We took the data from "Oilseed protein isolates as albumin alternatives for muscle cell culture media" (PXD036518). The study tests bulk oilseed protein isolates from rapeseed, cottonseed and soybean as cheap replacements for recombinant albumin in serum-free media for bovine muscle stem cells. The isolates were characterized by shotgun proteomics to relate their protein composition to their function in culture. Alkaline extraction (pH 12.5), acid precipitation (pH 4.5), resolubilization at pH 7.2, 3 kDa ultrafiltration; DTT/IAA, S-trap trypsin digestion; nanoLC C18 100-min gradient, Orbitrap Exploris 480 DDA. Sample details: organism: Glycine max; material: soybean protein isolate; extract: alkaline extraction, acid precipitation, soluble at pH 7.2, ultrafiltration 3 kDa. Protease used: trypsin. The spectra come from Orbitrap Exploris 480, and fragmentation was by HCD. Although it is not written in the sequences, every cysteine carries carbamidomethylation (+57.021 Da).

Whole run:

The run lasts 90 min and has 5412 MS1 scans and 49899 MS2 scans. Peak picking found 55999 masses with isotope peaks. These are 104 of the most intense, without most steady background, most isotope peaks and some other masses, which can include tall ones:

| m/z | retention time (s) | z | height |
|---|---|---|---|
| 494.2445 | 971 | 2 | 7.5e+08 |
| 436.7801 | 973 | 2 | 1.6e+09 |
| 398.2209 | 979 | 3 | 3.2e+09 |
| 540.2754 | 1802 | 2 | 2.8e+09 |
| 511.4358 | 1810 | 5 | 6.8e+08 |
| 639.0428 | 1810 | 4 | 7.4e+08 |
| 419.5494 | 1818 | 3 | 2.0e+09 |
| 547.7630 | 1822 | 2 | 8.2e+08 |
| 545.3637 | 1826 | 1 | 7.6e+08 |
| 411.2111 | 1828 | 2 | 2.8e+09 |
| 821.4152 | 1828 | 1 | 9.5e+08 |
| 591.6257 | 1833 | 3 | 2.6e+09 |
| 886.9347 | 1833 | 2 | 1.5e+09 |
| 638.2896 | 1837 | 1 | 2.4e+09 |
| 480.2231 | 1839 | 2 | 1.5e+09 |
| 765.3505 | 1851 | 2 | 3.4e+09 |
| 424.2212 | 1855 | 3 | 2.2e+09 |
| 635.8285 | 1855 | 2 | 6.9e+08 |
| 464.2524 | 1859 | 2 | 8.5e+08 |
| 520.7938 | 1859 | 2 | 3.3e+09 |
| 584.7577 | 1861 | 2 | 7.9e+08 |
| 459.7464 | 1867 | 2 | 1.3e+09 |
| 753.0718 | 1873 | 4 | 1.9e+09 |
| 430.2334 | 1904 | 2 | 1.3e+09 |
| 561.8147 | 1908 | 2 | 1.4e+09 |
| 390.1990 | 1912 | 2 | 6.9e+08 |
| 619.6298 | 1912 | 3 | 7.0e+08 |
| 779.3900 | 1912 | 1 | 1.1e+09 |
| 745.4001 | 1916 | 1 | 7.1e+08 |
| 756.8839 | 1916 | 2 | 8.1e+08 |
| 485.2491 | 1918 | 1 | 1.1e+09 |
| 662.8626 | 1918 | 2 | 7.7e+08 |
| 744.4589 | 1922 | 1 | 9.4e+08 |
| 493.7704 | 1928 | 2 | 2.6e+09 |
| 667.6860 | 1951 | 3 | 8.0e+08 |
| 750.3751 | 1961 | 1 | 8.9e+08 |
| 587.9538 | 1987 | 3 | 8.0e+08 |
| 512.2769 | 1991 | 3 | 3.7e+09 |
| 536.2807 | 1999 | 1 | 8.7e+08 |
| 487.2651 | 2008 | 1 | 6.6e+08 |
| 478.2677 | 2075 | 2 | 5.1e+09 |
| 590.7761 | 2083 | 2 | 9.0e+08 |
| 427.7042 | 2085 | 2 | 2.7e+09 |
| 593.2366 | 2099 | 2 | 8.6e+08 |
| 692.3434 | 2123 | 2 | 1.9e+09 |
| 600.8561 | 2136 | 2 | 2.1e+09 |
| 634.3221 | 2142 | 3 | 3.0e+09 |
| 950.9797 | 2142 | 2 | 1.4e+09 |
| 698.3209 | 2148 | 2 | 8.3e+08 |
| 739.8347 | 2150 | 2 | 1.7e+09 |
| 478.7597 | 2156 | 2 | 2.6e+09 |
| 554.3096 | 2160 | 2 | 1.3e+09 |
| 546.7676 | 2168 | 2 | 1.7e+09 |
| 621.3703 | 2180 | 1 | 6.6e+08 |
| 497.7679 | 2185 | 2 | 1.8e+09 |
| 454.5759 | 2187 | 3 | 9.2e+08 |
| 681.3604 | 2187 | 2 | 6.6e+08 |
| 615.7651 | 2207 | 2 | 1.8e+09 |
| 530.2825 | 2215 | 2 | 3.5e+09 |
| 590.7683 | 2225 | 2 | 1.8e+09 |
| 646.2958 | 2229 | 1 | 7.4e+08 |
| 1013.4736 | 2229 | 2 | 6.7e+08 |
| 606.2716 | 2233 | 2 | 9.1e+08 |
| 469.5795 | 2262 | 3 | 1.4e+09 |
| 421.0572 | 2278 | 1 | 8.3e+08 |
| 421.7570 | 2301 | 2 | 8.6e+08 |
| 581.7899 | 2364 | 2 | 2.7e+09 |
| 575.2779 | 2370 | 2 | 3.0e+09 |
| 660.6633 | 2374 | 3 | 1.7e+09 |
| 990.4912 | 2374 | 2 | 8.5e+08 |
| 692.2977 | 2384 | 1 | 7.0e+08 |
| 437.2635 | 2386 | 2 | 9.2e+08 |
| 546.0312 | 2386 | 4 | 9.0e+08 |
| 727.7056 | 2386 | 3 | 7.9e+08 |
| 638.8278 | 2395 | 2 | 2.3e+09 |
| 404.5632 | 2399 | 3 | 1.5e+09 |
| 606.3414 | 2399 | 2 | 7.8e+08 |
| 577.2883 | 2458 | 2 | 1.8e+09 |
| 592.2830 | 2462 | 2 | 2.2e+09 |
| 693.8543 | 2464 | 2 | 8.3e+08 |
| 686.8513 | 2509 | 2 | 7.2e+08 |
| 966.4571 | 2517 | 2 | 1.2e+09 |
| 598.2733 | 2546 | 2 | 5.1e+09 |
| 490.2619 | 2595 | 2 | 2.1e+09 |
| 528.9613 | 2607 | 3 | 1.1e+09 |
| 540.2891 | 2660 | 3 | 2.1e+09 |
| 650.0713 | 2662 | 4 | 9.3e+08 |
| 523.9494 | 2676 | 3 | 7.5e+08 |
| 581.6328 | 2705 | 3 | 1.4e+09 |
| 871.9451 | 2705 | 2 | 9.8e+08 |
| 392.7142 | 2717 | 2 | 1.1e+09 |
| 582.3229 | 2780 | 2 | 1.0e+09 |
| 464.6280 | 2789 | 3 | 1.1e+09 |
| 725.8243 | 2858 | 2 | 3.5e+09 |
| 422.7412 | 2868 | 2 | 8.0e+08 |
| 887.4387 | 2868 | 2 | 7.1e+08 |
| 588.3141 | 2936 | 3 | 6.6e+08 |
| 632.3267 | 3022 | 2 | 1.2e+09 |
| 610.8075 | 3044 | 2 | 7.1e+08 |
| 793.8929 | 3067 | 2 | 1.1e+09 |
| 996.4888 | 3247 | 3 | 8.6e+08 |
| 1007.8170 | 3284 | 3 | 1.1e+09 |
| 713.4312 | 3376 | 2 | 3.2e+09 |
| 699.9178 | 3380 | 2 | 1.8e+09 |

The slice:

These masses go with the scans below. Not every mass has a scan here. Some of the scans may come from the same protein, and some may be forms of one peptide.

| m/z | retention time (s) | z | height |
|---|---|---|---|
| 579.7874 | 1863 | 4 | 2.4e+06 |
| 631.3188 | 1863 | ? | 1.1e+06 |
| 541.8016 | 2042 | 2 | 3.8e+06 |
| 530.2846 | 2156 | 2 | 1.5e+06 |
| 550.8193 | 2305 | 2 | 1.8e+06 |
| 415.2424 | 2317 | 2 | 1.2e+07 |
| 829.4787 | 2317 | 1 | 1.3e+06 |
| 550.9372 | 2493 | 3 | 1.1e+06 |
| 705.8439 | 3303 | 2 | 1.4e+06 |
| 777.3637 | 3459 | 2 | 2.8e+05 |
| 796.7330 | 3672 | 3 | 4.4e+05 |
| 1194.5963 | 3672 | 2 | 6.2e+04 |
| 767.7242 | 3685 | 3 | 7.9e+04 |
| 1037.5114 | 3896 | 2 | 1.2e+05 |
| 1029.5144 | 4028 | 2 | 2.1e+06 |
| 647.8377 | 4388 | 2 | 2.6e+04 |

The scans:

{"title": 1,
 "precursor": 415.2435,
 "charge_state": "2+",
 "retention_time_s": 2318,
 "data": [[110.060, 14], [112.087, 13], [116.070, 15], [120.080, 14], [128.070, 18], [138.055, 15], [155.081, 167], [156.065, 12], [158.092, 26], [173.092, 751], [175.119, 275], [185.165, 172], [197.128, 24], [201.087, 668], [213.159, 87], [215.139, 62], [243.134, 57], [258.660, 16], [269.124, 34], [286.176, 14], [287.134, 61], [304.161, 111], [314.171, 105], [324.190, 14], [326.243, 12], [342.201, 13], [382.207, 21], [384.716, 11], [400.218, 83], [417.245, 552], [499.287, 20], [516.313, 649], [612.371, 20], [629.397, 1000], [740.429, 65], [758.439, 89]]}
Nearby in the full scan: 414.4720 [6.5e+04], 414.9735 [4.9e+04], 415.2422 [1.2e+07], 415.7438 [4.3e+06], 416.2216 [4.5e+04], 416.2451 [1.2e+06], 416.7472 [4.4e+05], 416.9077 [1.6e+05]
Marked peaks: 175.119: y1 +R, 304.161: y2 +E, 417.245: y3 +L, 516.313: y4 +V, 258.660: y4²⁺, 629.397: y5 +L, 758.439: y6 +E, 201.087: b2 +AE, 314.171: b3 +L, 158.092: y1-NH3, 287.134: y2-NH3, 400.218: y3-NH3, 499.287: y4-NH3, 612.371: y5-NH3, 740.429: y6-H2O, 173.092: a2, 286.176: a3, 185.165: internal LV-CO, 213.159: internal LV, 215.139: internal EL-CO, 243.134: internal EL, 324.190: internal ELV-H2O, 326.243: internal LVL, 342.201: internal ELV, 112.087: immonium R-NH3
Interpretation: AELVLER (very high)
Source protein: Uncharacterized protein (LOC100305847, C6SWV3)

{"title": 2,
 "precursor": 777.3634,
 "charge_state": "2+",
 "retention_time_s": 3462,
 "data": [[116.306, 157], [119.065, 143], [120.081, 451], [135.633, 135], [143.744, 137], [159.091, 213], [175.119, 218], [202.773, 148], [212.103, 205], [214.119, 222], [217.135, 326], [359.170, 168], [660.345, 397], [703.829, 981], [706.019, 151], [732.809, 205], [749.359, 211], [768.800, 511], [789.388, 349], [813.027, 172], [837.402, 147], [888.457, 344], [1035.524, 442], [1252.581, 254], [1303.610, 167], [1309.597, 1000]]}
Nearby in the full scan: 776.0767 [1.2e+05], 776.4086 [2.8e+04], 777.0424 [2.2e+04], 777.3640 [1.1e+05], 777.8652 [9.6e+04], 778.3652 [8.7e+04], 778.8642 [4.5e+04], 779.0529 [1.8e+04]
Marked peaks: 175.119: y1 +R, 660.345: y5, 789.388: y6 +E, 888.457: y7 +V, 1035.524: y8 +F, 1252.581: y10 +GC, 1309.597: y11 +G, 703.829: y12²⁺ +P, 359.170: b4, 217.135: a2, 212.103: internal PGG, 120.081: immonium F, 159.091: immonium W
Interpretation: FPGGCFVEGEWLR (very high)
Source protein: non-reducing end alpha-L-arabinofuranosidase (LOC100806458, I1JMY1)

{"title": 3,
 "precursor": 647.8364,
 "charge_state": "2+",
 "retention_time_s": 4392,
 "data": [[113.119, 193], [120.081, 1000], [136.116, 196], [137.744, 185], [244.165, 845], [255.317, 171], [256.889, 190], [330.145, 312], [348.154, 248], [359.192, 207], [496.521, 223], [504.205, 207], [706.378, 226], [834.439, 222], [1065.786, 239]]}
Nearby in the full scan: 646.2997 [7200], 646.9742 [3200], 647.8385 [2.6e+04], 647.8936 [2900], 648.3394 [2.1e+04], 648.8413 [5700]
Marked peaks: 244.165: y2 +PK, 359.192: y3 +D, 706.378: y6 +SFL, 834.439: y7 +Q, 348.154: b3 +(ac)-ASF, 330.145: b3-H2O, 120.081: immonium F
Interpretation: (ac)-ASFLQSFLDPK (very high)
Source protein: Cytochrome b-c1 complex subunit 7 (LOC100527652, I1MWP7)

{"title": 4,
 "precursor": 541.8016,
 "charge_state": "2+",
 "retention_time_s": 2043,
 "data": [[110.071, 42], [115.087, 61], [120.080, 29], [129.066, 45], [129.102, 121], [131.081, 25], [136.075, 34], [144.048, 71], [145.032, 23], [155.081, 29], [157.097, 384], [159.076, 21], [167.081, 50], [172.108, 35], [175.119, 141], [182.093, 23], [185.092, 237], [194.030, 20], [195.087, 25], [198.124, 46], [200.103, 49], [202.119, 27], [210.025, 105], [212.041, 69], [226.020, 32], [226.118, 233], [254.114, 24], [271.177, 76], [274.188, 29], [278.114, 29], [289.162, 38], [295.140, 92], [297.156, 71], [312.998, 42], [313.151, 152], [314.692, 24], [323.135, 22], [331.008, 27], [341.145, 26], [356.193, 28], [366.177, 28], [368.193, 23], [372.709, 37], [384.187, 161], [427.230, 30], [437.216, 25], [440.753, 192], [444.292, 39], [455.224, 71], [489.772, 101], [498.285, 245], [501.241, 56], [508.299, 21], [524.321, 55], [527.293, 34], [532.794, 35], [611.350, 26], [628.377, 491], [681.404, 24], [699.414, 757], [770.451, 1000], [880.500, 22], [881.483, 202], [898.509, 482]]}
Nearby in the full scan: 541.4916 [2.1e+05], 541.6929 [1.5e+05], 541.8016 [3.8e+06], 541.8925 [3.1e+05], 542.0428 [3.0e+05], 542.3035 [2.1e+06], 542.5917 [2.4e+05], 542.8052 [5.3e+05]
Marked peaks: 175.119: y1 +R, 274.188: y2 +V, 444.292: y4 +GL, 271.177: y5²⁺ +P, 628.377: y6 +S, 314.692: y6²⁺, 699.414: y7 +A, 770.451: y8 +A, 898.509: y9 +Q, 498.285: y10²⁺ +P, 185.092: b2 +SP, 313.151: b3 +Q, 384.187: b4 +A, 455.224: b5 +A, 524.321: y5-NH3, 611.350: y6-NH3, 681.404: y7-H2O, 880.500: y9-H2O, 881.483: y9-NH3, 440.753: y9-H2O²⁺, 489.772: y10-NH3²⁺, 167.081: b2-H2O, 295.140: b3-H2O, 366.177: b4-H2O, 437.216: b5-H2O, 157.097: a2, 356.193: a4, 427.230: a5, 532.794: parent-H2O²⁺, 131.081: internal AS-CO, 155.081: internal PG, 159.076: internal AS, 172.108: internal QA-CO, 198.124: internal PQ-CO, 200.103: internal QA, 226.118: internal PQ, 297.156: internal PQA, 368.193: internal PQAA
Interpretation: SPQAASPGLVR (very high)
Source protein: Uncharacterized protein (LOC100305847, C6SWV3)

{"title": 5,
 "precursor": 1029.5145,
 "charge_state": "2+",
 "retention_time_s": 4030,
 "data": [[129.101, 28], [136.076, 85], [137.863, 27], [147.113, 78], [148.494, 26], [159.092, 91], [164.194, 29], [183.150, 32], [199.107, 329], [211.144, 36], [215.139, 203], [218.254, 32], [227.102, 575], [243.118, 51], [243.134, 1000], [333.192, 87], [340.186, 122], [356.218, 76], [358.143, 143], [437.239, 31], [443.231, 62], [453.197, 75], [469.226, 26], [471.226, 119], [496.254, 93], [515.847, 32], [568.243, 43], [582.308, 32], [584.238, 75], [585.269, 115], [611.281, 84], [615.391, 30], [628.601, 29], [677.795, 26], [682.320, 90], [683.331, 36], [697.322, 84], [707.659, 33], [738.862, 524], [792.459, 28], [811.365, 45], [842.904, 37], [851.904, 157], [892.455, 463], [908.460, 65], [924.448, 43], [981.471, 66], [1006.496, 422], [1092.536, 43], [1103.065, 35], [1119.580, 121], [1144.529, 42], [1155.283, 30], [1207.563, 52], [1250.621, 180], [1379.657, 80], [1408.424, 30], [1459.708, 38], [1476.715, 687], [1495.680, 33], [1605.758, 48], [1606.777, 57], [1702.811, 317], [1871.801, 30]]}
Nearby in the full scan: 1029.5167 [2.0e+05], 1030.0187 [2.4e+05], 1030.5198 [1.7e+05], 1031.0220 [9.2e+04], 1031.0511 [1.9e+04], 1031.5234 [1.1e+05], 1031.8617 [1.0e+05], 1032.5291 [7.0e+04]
Marked peaks: 147.113: y1 +K, 333.192: y2 +W, 496.254: y3 +Y, 611.281: y4 +D, 682.320: y5 +A, 892.455: y7 +PL, 1006.496: y8 +N, 1119.580: y9 +I, 1250.621: y10 +M, 1379.657: y11 +E, 1476.715: y12 +P, 738.862: y12²⁺, 1605.758: y13 +E, 1702.811: y14 +P, 851.904: y14²⁺, 243.134: b2 +LE, 356.218: b3 +I, 582.308: b5 +PE, 129.101: y1-H2O, 842.904: y14-H2O²⁺, 215.139: a2, 183.150: internal IP-CO, 199.107: internal PE-CO, 211.144: internal IP, 227.102: internal PE, 340.186: internal EIP, 358.143: internal PEM, 437.239: internal IPEP, 453.197: internal PEPE, 469.226: internal EIPE, 471.226: internal PEMI, 584.238: internal PEPEM, 585.269: internal PEMIN, 697.322: internal PEPEMI, 136.076: immonium Y, 159.092: immonium W
Interpretation: LEIPEPEMINPLADYWK (very high)
Source protein: Uncharacterized protein (LOC100305847, C6SWV3)

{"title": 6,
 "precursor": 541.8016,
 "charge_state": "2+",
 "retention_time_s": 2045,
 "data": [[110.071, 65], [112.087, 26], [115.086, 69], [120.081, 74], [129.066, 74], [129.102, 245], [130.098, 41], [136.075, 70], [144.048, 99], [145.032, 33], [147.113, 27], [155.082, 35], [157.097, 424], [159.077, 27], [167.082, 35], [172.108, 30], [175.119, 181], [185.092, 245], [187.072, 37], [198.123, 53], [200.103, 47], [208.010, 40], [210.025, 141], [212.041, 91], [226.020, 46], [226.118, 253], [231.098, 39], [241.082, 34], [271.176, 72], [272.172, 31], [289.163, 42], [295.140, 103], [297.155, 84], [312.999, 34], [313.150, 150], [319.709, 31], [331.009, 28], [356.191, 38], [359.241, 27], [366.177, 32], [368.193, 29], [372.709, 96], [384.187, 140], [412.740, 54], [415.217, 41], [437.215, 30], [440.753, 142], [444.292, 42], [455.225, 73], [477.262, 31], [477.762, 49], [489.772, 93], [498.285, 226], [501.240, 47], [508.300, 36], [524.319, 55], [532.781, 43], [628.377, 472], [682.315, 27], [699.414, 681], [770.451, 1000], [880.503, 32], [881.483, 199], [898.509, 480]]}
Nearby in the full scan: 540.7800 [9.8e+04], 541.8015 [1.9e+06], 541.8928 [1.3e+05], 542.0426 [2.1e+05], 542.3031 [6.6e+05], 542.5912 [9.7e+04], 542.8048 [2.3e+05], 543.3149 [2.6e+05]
Same precursor as scan 4 and at about the same time. The peaks in common include scan 4's y1, y4, y5²⁺, y6, y7, y8, y9 and y10²⁺.
Marked peaks: 175.119: y1 +R, 444.292: y4 +GLV, 271.176: y5²⁺ +P, 628.377: y6 +S, 699.414: y7 +A, 770.451: y8 +A, 898.509: y9 +Q, 498.285: y10²⁺ +P, 185.092: b2 +SP, 313.150: b3 +Q, 384.187: b4 +A, 455.225: b5 +A, 524.319: y5-NH3, 880.503: y9-H2O, 881.483: y9-NH3, 440.753: y9-H2O²⁺, 489.772: y10-NH3²⁺, 167.082: b2-H2O, 295.140: b3-H2O, 366.177: b4-H2O, 437.215: b5-H2O, 157.097: a2, 356.191: a4, 155.082: internal PG, 159.077: internal AS, 172.108: internal QA-CO, 198.123: internal PQ-CO, 200.103: internal QA, 226.118: internal PQ, 297.155: internal PQA, 368.193: internal PQAA, 112.087: immonium R-NH3
Interpretation: SPQAASPGLVR (very high)
Source protein: Uncharacterized protein (LOC100305847, C6SWV3)

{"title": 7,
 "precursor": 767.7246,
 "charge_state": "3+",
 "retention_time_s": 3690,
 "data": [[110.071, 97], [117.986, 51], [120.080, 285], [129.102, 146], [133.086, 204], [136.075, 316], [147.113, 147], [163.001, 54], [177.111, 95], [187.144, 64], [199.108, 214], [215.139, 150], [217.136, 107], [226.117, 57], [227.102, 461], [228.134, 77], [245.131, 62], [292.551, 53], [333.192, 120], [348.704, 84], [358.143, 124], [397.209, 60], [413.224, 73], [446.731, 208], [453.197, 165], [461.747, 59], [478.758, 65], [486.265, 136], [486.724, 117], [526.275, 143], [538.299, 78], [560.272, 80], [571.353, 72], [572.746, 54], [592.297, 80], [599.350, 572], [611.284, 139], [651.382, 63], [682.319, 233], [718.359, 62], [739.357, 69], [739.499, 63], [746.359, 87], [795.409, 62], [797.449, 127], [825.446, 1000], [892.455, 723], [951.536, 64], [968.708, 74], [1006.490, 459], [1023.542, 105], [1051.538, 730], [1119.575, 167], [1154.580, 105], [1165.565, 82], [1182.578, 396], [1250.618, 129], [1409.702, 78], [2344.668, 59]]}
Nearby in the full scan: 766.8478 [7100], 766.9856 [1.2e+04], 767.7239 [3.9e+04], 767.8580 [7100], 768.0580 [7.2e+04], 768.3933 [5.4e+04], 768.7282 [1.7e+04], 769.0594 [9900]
Compared with scan 5, this peptide measures about 243.14 Da heavier. Shared peaks include scan 5's y1, y2, y4, y5, y7, y8, y9 and y10. Shifted by that mass: that scan's b2 to 486.265 (b4 here), b3 to 599.350 (b5 here), b5 to 825.446 (b7 here).
Marked peaks: 147.113: y1 +K, 333.192: y2 +W, 611.284: y4 +DY, 682.319: y5 +A, 795.409: y6 +L, 892.455: y7 +P, 446.731: y7²⁺, 1006.490: y8 +N, 1119.575: y9 +I, 1250.618: y10 +M, 486.265: b4, 599.350: b5 +I, 348.704: b6²⁺ +P, 825.446: b7 +E, 413.224: b7²⁺, 461.747: b8²⁺ +P, 1051.538: b9 +E, 526.275: b9²⁺, 1182.578: b10 +M, 1409.702: b12 +IN, 129.102: y1-H2O, 1165.565: b10-NH3, 571.353: a5, 797.449: a7, 1023.542: a9, 1154.580: a10, 199.108: internal PE-CO, 217.136: internal MI-CO, 227.102: internal PE, 228.134: internal IN, 245.131: internal MI, 358.143: internal PEM, 397.209: internal PLAD, 453.197: internal PEPE, 560.272: internal PLADY, 136.075: immonium Y
Interpretation: SRLEIPEPEMINPLADYWK (very high)
Source protein: Uncharacterized protein (LOC100305847, C6SWV3)

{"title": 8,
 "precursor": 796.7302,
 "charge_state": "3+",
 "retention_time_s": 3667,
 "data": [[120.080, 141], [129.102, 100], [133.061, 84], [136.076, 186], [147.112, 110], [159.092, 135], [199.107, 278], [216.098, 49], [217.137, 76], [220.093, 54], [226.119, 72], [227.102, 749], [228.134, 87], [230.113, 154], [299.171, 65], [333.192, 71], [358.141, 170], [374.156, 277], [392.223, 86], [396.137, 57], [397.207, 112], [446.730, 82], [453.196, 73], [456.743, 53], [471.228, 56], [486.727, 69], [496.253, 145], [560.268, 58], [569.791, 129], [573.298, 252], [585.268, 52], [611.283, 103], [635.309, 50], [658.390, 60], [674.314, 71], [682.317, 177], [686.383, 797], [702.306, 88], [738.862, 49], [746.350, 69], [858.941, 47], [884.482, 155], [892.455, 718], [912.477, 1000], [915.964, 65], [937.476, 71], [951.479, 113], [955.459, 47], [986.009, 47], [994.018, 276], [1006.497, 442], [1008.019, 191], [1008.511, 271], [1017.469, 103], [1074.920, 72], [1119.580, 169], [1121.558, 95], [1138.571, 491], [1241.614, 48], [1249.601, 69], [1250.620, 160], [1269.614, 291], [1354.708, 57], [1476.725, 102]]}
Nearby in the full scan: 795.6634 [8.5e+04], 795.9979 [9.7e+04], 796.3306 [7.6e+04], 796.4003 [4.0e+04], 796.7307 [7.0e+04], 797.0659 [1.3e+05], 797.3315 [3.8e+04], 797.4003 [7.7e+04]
Relative to scan 7, the neutral mass is about 87.02 Da heavier. Shared peaks include scan 7's y2, y4, y5, y7, y7²⁺, y8, y9 and y10. Moved by the same mass, divided by the ion's charge: scan 7's b5 to 686.383 (b6 here), b6²⁺ to 392.223 (b7²⁺ here), b7 to 912.477 (b8 here), b7²⁺ to 456.743 (b8²⁺ here), b9 to 1138.571 (b10 here).
Marked peaks: 147.112: y1 +K, 333.192: y2 +W, 496.253: y3 +Y, 611.283: y4 +D, 682.317: y5 +A, 892.455: y7 +PL, 446.730: y7²⁺, 1006.497: y8 +N, 1119.580: y9 +I, 1250.620: y10 +M, 1476.725: y12 +PE, 738.862: y12²⁺, 573.298: b5, 686.383: b6 +I, 392.223: b7²⁺ +P, 912.477: b8 +E, 456.743: b8²⁺, 1138.571: b10 +PE, 569.791: b10²⁺, 1269.614: b11 +M, 635.309: b11²⁺, 129.102: y1-H2O, 658.390: a6, 884.482: a8, 1241.614: a11, 199.107: internal PE-CO, 227.102: internal PE, 228.134: internal IN, 358.141: internal PEM, 397.207: internal PLAD, 453.196: internal PEPE, 471.228: internal PEMI, 560.268: internal PLADY, 585.268: internal PEMIN, 746.350: internal PLADYW, 136.076: immonium Y, 159.092: immonium W
Interpretation: SSRLEIPEPEMINPLADYWK (very high)
Source protein: Uncharacterized protein (LOC100305847, C6SWV3)

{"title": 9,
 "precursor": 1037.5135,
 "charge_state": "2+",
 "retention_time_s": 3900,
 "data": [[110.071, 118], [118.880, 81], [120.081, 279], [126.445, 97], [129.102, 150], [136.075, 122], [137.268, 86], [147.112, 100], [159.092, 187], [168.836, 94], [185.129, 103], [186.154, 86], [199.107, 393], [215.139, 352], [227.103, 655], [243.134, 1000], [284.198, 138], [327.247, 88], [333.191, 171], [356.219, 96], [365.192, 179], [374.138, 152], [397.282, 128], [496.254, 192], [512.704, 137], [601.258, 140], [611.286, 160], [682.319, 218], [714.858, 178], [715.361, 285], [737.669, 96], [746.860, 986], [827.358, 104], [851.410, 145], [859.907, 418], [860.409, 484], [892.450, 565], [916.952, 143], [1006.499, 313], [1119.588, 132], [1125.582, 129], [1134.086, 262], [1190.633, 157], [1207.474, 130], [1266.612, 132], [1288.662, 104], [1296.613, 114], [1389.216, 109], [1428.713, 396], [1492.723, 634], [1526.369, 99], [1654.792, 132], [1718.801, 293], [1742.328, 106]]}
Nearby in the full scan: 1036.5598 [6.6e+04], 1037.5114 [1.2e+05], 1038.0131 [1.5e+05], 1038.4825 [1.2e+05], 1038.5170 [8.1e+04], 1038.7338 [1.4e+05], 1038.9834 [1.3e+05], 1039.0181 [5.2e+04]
Against scan 5, the neutral mass is about 16.00 Da heavier. Recurring here: scan 5's y1, y2, y3, y4, y5, y7, y8 and y9. Shifted by that mass, divided by the ion's charge: that scan's y10 to 1266.612, y12 to 1492.723, y12²⁺ to 746.860, y14 to 1718.801, y14²⁺ to 859.907.
Marked peaks: 147.112: y1 +K, 333.191: y2 +W, 496.254: y3 +Y, 611.286: y4 +D, 682.319: y5 +A, 892.450: y7 +PL, 1006.499: y8 +N, 1119.588: y9 +I, 1266.612: y10 +M(ox), 1492.723: y12 +PE, 746.860: y12²⁺, 1718.801: y14 +PE, 859.907: y14²⁺, 243.134: b2 +LE, 356.219: b3 +I, 129.102: y1-H2O, 1428.713: y12-CH4SO, 714.858: y12-CH4SO²⁺, 215.139: a2, 185.129: internal LA, 199.107: internal PE-CO, 227.103: internal PE, 374.138: internal PEM(ox), 136.075: immonium Y, 159.092: immonium W, 715.361: y12-CH4SO²⁺+i, 860.409: y14²⁺+i
Interpretation: LEIPEPEM(ox)INPLADYWK (very high)
Source protein: Uncharacterized protein (LOC100305847, C6SWV3)

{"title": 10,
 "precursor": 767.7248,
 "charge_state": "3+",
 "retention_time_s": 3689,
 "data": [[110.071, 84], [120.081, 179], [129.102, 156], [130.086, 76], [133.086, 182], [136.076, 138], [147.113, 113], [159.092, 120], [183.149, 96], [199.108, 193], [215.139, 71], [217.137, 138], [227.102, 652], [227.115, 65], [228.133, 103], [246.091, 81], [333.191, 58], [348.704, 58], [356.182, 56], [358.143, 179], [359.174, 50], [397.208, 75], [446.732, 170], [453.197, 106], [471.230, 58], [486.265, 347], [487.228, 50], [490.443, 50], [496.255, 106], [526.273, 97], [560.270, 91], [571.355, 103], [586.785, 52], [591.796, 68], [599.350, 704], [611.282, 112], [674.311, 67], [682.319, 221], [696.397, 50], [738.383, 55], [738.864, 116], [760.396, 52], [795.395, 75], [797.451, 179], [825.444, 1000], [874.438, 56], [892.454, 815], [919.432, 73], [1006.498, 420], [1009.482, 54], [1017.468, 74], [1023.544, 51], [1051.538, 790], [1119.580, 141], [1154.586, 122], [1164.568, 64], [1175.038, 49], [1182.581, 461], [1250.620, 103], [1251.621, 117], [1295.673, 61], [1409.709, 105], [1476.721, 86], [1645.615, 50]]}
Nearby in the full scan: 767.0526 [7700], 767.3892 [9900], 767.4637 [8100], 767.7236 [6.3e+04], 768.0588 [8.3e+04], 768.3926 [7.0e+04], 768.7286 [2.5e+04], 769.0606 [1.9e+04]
The same precursor as scan 7 and at about the same time. Recurring here: scan 7's y4, y5, y6, y7, y7²⁺, y8, y9 and y10.
Marked peaks: 147.113: y1 +K, 333.191: y2 +W, 496.255: y3 +Y, 611.282: y4 +D, 682.319: y5 +A, 795.395: y6 +L, 892.454: y7 +P, 446.732: y7²⁺, 1006.498: y8 +N, 1119.580: y9 +I, 1250.620: y10 +M, 1476.721: y12 +PE, 738.864: y12²⁺, 486.265: b4, 599.350: b5 +I, 696.397: b6 +P, 348.704: b6²⁺, 825.444: b7 +E, 1051.538: b9 +PE, 526.273: b9²⁺, 1182.581: b10 +M, 591.796: b10²⁺, 1295.673: b11 +I, 1409.709: b12 +N, 129.102: y1-H2O, 130.086: y1-NH3, 874.438: y7-H2O, 227.115: b2-NH3, 1164.568: b10-H2O, 571.355: a5, 797.451: a7, 1023.544: a9, 1154.586: a10, 199.108: internal PE-CO, 227.102: internal PE, 228.133: internal IN, 358.143: internal PEM, 359.174: internal MIN, 397.208: internal PLAD, 453.197: internal PEPE, 471.230: internal PEMI, 560.270: internal PLADY, 136.076: immonium Y, 159.092: immonium W, 1251.621: y10+i
Interpretation: SRLEIPEPEMINPLADYWK (very high)
Source protein: Uncharacterized protein (LOC100305847, C6SWV3)

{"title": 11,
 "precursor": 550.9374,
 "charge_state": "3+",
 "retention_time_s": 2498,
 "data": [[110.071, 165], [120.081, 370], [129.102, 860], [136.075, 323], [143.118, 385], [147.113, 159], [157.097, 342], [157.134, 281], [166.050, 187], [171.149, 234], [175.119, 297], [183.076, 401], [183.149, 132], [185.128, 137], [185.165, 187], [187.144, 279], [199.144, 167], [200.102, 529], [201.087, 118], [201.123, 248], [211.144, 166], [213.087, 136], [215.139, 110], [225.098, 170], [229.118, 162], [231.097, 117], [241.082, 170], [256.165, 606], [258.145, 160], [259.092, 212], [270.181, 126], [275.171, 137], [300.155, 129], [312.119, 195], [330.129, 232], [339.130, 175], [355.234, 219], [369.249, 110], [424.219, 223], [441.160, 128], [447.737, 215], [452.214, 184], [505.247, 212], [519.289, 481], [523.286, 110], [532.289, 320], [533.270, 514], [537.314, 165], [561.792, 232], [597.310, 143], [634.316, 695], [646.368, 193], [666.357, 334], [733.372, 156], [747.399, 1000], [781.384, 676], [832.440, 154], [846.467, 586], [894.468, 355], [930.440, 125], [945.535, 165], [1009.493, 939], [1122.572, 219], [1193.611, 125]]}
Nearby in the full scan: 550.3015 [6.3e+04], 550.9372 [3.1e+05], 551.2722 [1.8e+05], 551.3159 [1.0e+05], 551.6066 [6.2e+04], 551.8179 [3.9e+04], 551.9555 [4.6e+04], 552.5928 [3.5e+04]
Marked peaks: 175.119: y1 +R, 537.314: y4 +SKF, 666.357: y5 +E, 781.384: y6 +D, 894.468: y7 +I, 447.737: y7²⁺, 1009.493: y8 +D, 505.247: y8²⁺, 1122.572: y9 +I, 561.792: y9²⁺, 1193.611: y10 +A, 597.310: y10²⁺, 200.102: b2 +AQ, 183.076: b2-NH3, 312.119: b3-NH3, 441.160: b4-NH3, 300.155: internal AID, 330.129: internal EEA, 120.081: immonium F
Interpretation: AQEEAIDIDESKFR (very high)
Source protein: Protein SLE3 (SLE3, C6T0L2)
Another precursor seems to contribute: GVVVIDGSTVR, charge 2, m/z 551.32; its peaks: 157.097: b2, 256.165: b3, 355.234: b4, 519.289: y5, 634.316: y6, 747.399: y7, 846.467: y8, 945.535: y9

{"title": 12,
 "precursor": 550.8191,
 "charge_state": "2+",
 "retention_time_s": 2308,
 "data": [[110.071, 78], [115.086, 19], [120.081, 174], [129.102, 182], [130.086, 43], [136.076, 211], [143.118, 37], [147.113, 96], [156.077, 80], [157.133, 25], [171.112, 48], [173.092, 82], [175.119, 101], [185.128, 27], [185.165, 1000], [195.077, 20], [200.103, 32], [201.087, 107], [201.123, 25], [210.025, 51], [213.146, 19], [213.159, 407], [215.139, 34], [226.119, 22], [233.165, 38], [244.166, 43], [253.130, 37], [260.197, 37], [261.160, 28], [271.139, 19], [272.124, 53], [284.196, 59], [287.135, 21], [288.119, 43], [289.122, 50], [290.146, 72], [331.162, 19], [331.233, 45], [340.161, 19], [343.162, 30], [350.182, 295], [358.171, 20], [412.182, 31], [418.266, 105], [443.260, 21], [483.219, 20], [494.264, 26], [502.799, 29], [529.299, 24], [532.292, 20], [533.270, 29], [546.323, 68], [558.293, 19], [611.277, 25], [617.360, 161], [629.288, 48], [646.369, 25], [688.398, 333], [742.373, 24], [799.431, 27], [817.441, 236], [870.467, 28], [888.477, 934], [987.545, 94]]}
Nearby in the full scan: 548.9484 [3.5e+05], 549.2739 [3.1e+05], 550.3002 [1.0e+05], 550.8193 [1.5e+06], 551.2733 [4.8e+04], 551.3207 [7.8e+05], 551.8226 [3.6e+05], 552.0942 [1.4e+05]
Marked peaks: 147.113: y1 +K, 260.197: y2 +L, 331.233: y3 +A, 418.266: y4 +S, 546.323: y5 +Q, 617.360: y6 +A, 688.398: y7 +A, 817.441: y8 +E, 888.477: y9 +A, 987.545: y10 +V, 213.159: b2 +LV, 284.196: b3 +A, 129.102: y1-H2O, 130.086: y1-NH3, 529.299: y5-NH3, 799.431: y8-H2O, 870.467: y9-H2O, 185.165: a2, 143.118: internal VA-CO, 157.133: internal AL-CO, 171.112: internal VA, 173.092: internal AE-CO, 185.128: internal AL, 200.103: internal AQ, 201.087: internal AE, 271.139: internal AAQ, 272.124: internal AEA, 287.135: internal AQS, 343.162: internal AEAA, 358.171: internal AAQS
Interpretation: LVAEAAQSALK (very high)
Source protein: Nodulin-related protein 1 (LOC100813859, C6TMA8)

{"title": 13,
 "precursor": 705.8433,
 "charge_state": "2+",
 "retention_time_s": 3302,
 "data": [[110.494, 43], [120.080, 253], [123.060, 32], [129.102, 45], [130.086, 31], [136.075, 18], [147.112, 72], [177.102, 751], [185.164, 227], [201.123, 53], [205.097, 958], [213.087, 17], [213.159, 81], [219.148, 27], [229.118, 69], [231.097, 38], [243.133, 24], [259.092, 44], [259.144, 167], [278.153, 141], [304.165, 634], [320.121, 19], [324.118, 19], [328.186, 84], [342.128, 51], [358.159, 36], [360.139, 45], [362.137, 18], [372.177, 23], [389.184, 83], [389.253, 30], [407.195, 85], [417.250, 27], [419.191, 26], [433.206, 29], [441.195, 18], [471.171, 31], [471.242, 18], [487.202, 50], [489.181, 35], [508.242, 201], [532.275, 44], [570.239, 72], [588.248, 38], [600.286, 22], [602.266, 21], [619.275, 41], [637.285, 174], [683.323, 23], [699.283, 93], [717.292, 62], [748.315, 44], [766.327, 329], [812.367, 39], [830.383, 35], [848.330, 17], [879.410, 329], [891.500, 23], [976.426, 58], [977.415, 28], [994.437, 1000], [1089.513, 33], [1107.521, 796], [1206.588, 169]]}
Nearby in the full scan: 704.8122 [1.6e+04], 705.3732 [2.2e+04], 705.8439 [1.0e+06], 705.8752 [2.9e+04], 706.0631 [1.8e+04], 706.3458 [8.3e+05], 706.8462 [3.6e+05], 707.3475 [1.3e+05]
Marked peaks: 147.112: y1 +K, 278.153: y2 +M, 407.195: y3 +E, 508.242: y4 +T, 637.285: y5 +E, 766.327: y6 +E, 879.410: y7 +I, 994.437: y8 +D, 1107.521: y9 +I, 1206.588: y10 +V, 205.097: b2 +GF, 304.165: b3 +V, 417.250: b4 +I, 532.275: b5 +D, 129.102: y1-H2O, 130.086: y1-NH3, 389.184: y3-H2O, 619.275: y5-H2O, 748.315: y6-H2O, 976.426: y8-H2O, 977.415: y8-NH3, 1089.513: y9-H2O, 177.102: a2, 389.253: a4, 185.164: internal VI-CO, 201.123: internal ID-CO, 213.087: internal ET-H2O, 213.159: internal VI, 229.118: internal ID, 231.097: internal ET, 243.133: internal IE, 259.092: internal EE, 328.186: internal VID, 342.128: internal EET-H2O, 358.159: internal DIE, 360.139: internal EET, 362.137: internal TEM, 372.177: internal IEE, 471.242: internal IDIE, 487.202: internal DIEE, 489.181: internal EETE, 120.080: immonium F
Interpretation: GFVIDIEETEMK (very high)
Source protein: Uncharacterized protein (LOC100305847, C6SWV3)

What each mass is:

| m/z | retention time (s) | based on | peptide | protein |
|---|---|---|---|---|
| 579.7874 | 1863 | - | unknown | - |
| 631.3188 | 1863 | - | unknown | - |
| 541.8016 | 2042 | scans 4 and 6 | SPQAASPGLVR | Uncharacterized protein (C6SWV3) |
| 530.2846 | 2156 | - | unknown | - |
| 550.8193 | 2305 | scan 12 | LVAEAAQSALK | Nodulin-related protein 1 (C6TMA8) |
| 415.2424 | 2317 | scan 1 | AELVLER | Uncharacterized protein (C6SWV3) |
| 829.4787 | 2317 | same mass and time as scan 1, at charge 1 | AELVLER | Uncharacterized protein (C6SWV3) |
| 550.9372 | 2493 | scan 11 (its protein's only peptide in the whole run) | AQEEAIDIDESKFR | SLE3 (rests on one peptide) |
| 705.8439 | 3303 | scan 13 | GFVIDIEETEMK | Uncharacterized protein (C6SWV3) |
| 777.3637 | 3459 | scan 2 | FPGGCFVEGEWLR | non-reducing end alpha-L-arabinofuranosidase (I1JMY1) |
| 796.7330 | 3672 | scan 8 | SSRLEIPEPEMINPLADYWK | Uncharacterized protein (C6SWV3) |
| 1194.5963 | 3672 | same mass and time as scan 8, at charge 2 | SSRLEIPEPEMINPLADYWK | Uncharacterized protein (C6SWV3) |
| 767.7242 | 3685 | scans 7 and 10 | SRLEIPEPEMINPLADYWK | Uncharacterized protein (C6SWV3) |
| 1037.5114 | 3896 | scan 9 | LEIPEPEM(ox)INPLADYWK | Uncharacterized protein (C6SWV3) |
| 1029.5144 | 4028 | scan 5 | LEIPEPEMINPLADYWK | Uncharacterized protein (C6SWV3) |
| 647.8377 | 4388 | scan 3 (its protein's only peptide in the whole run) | (ac)-ASFLQSFLDPK | Cytochrome b-c1 complex subunit 7 (I1MWP7) (rests on one peptide) |

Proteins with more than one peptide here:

- Scans 1, 4, 5, 6, 7, 8, 9, 10 and 13: 6 peptides of Uncharacterized protein (LOC100305847, C6SWV3). These scans cover residues 174-191, 204-223 and 228-239 of its 245 residues.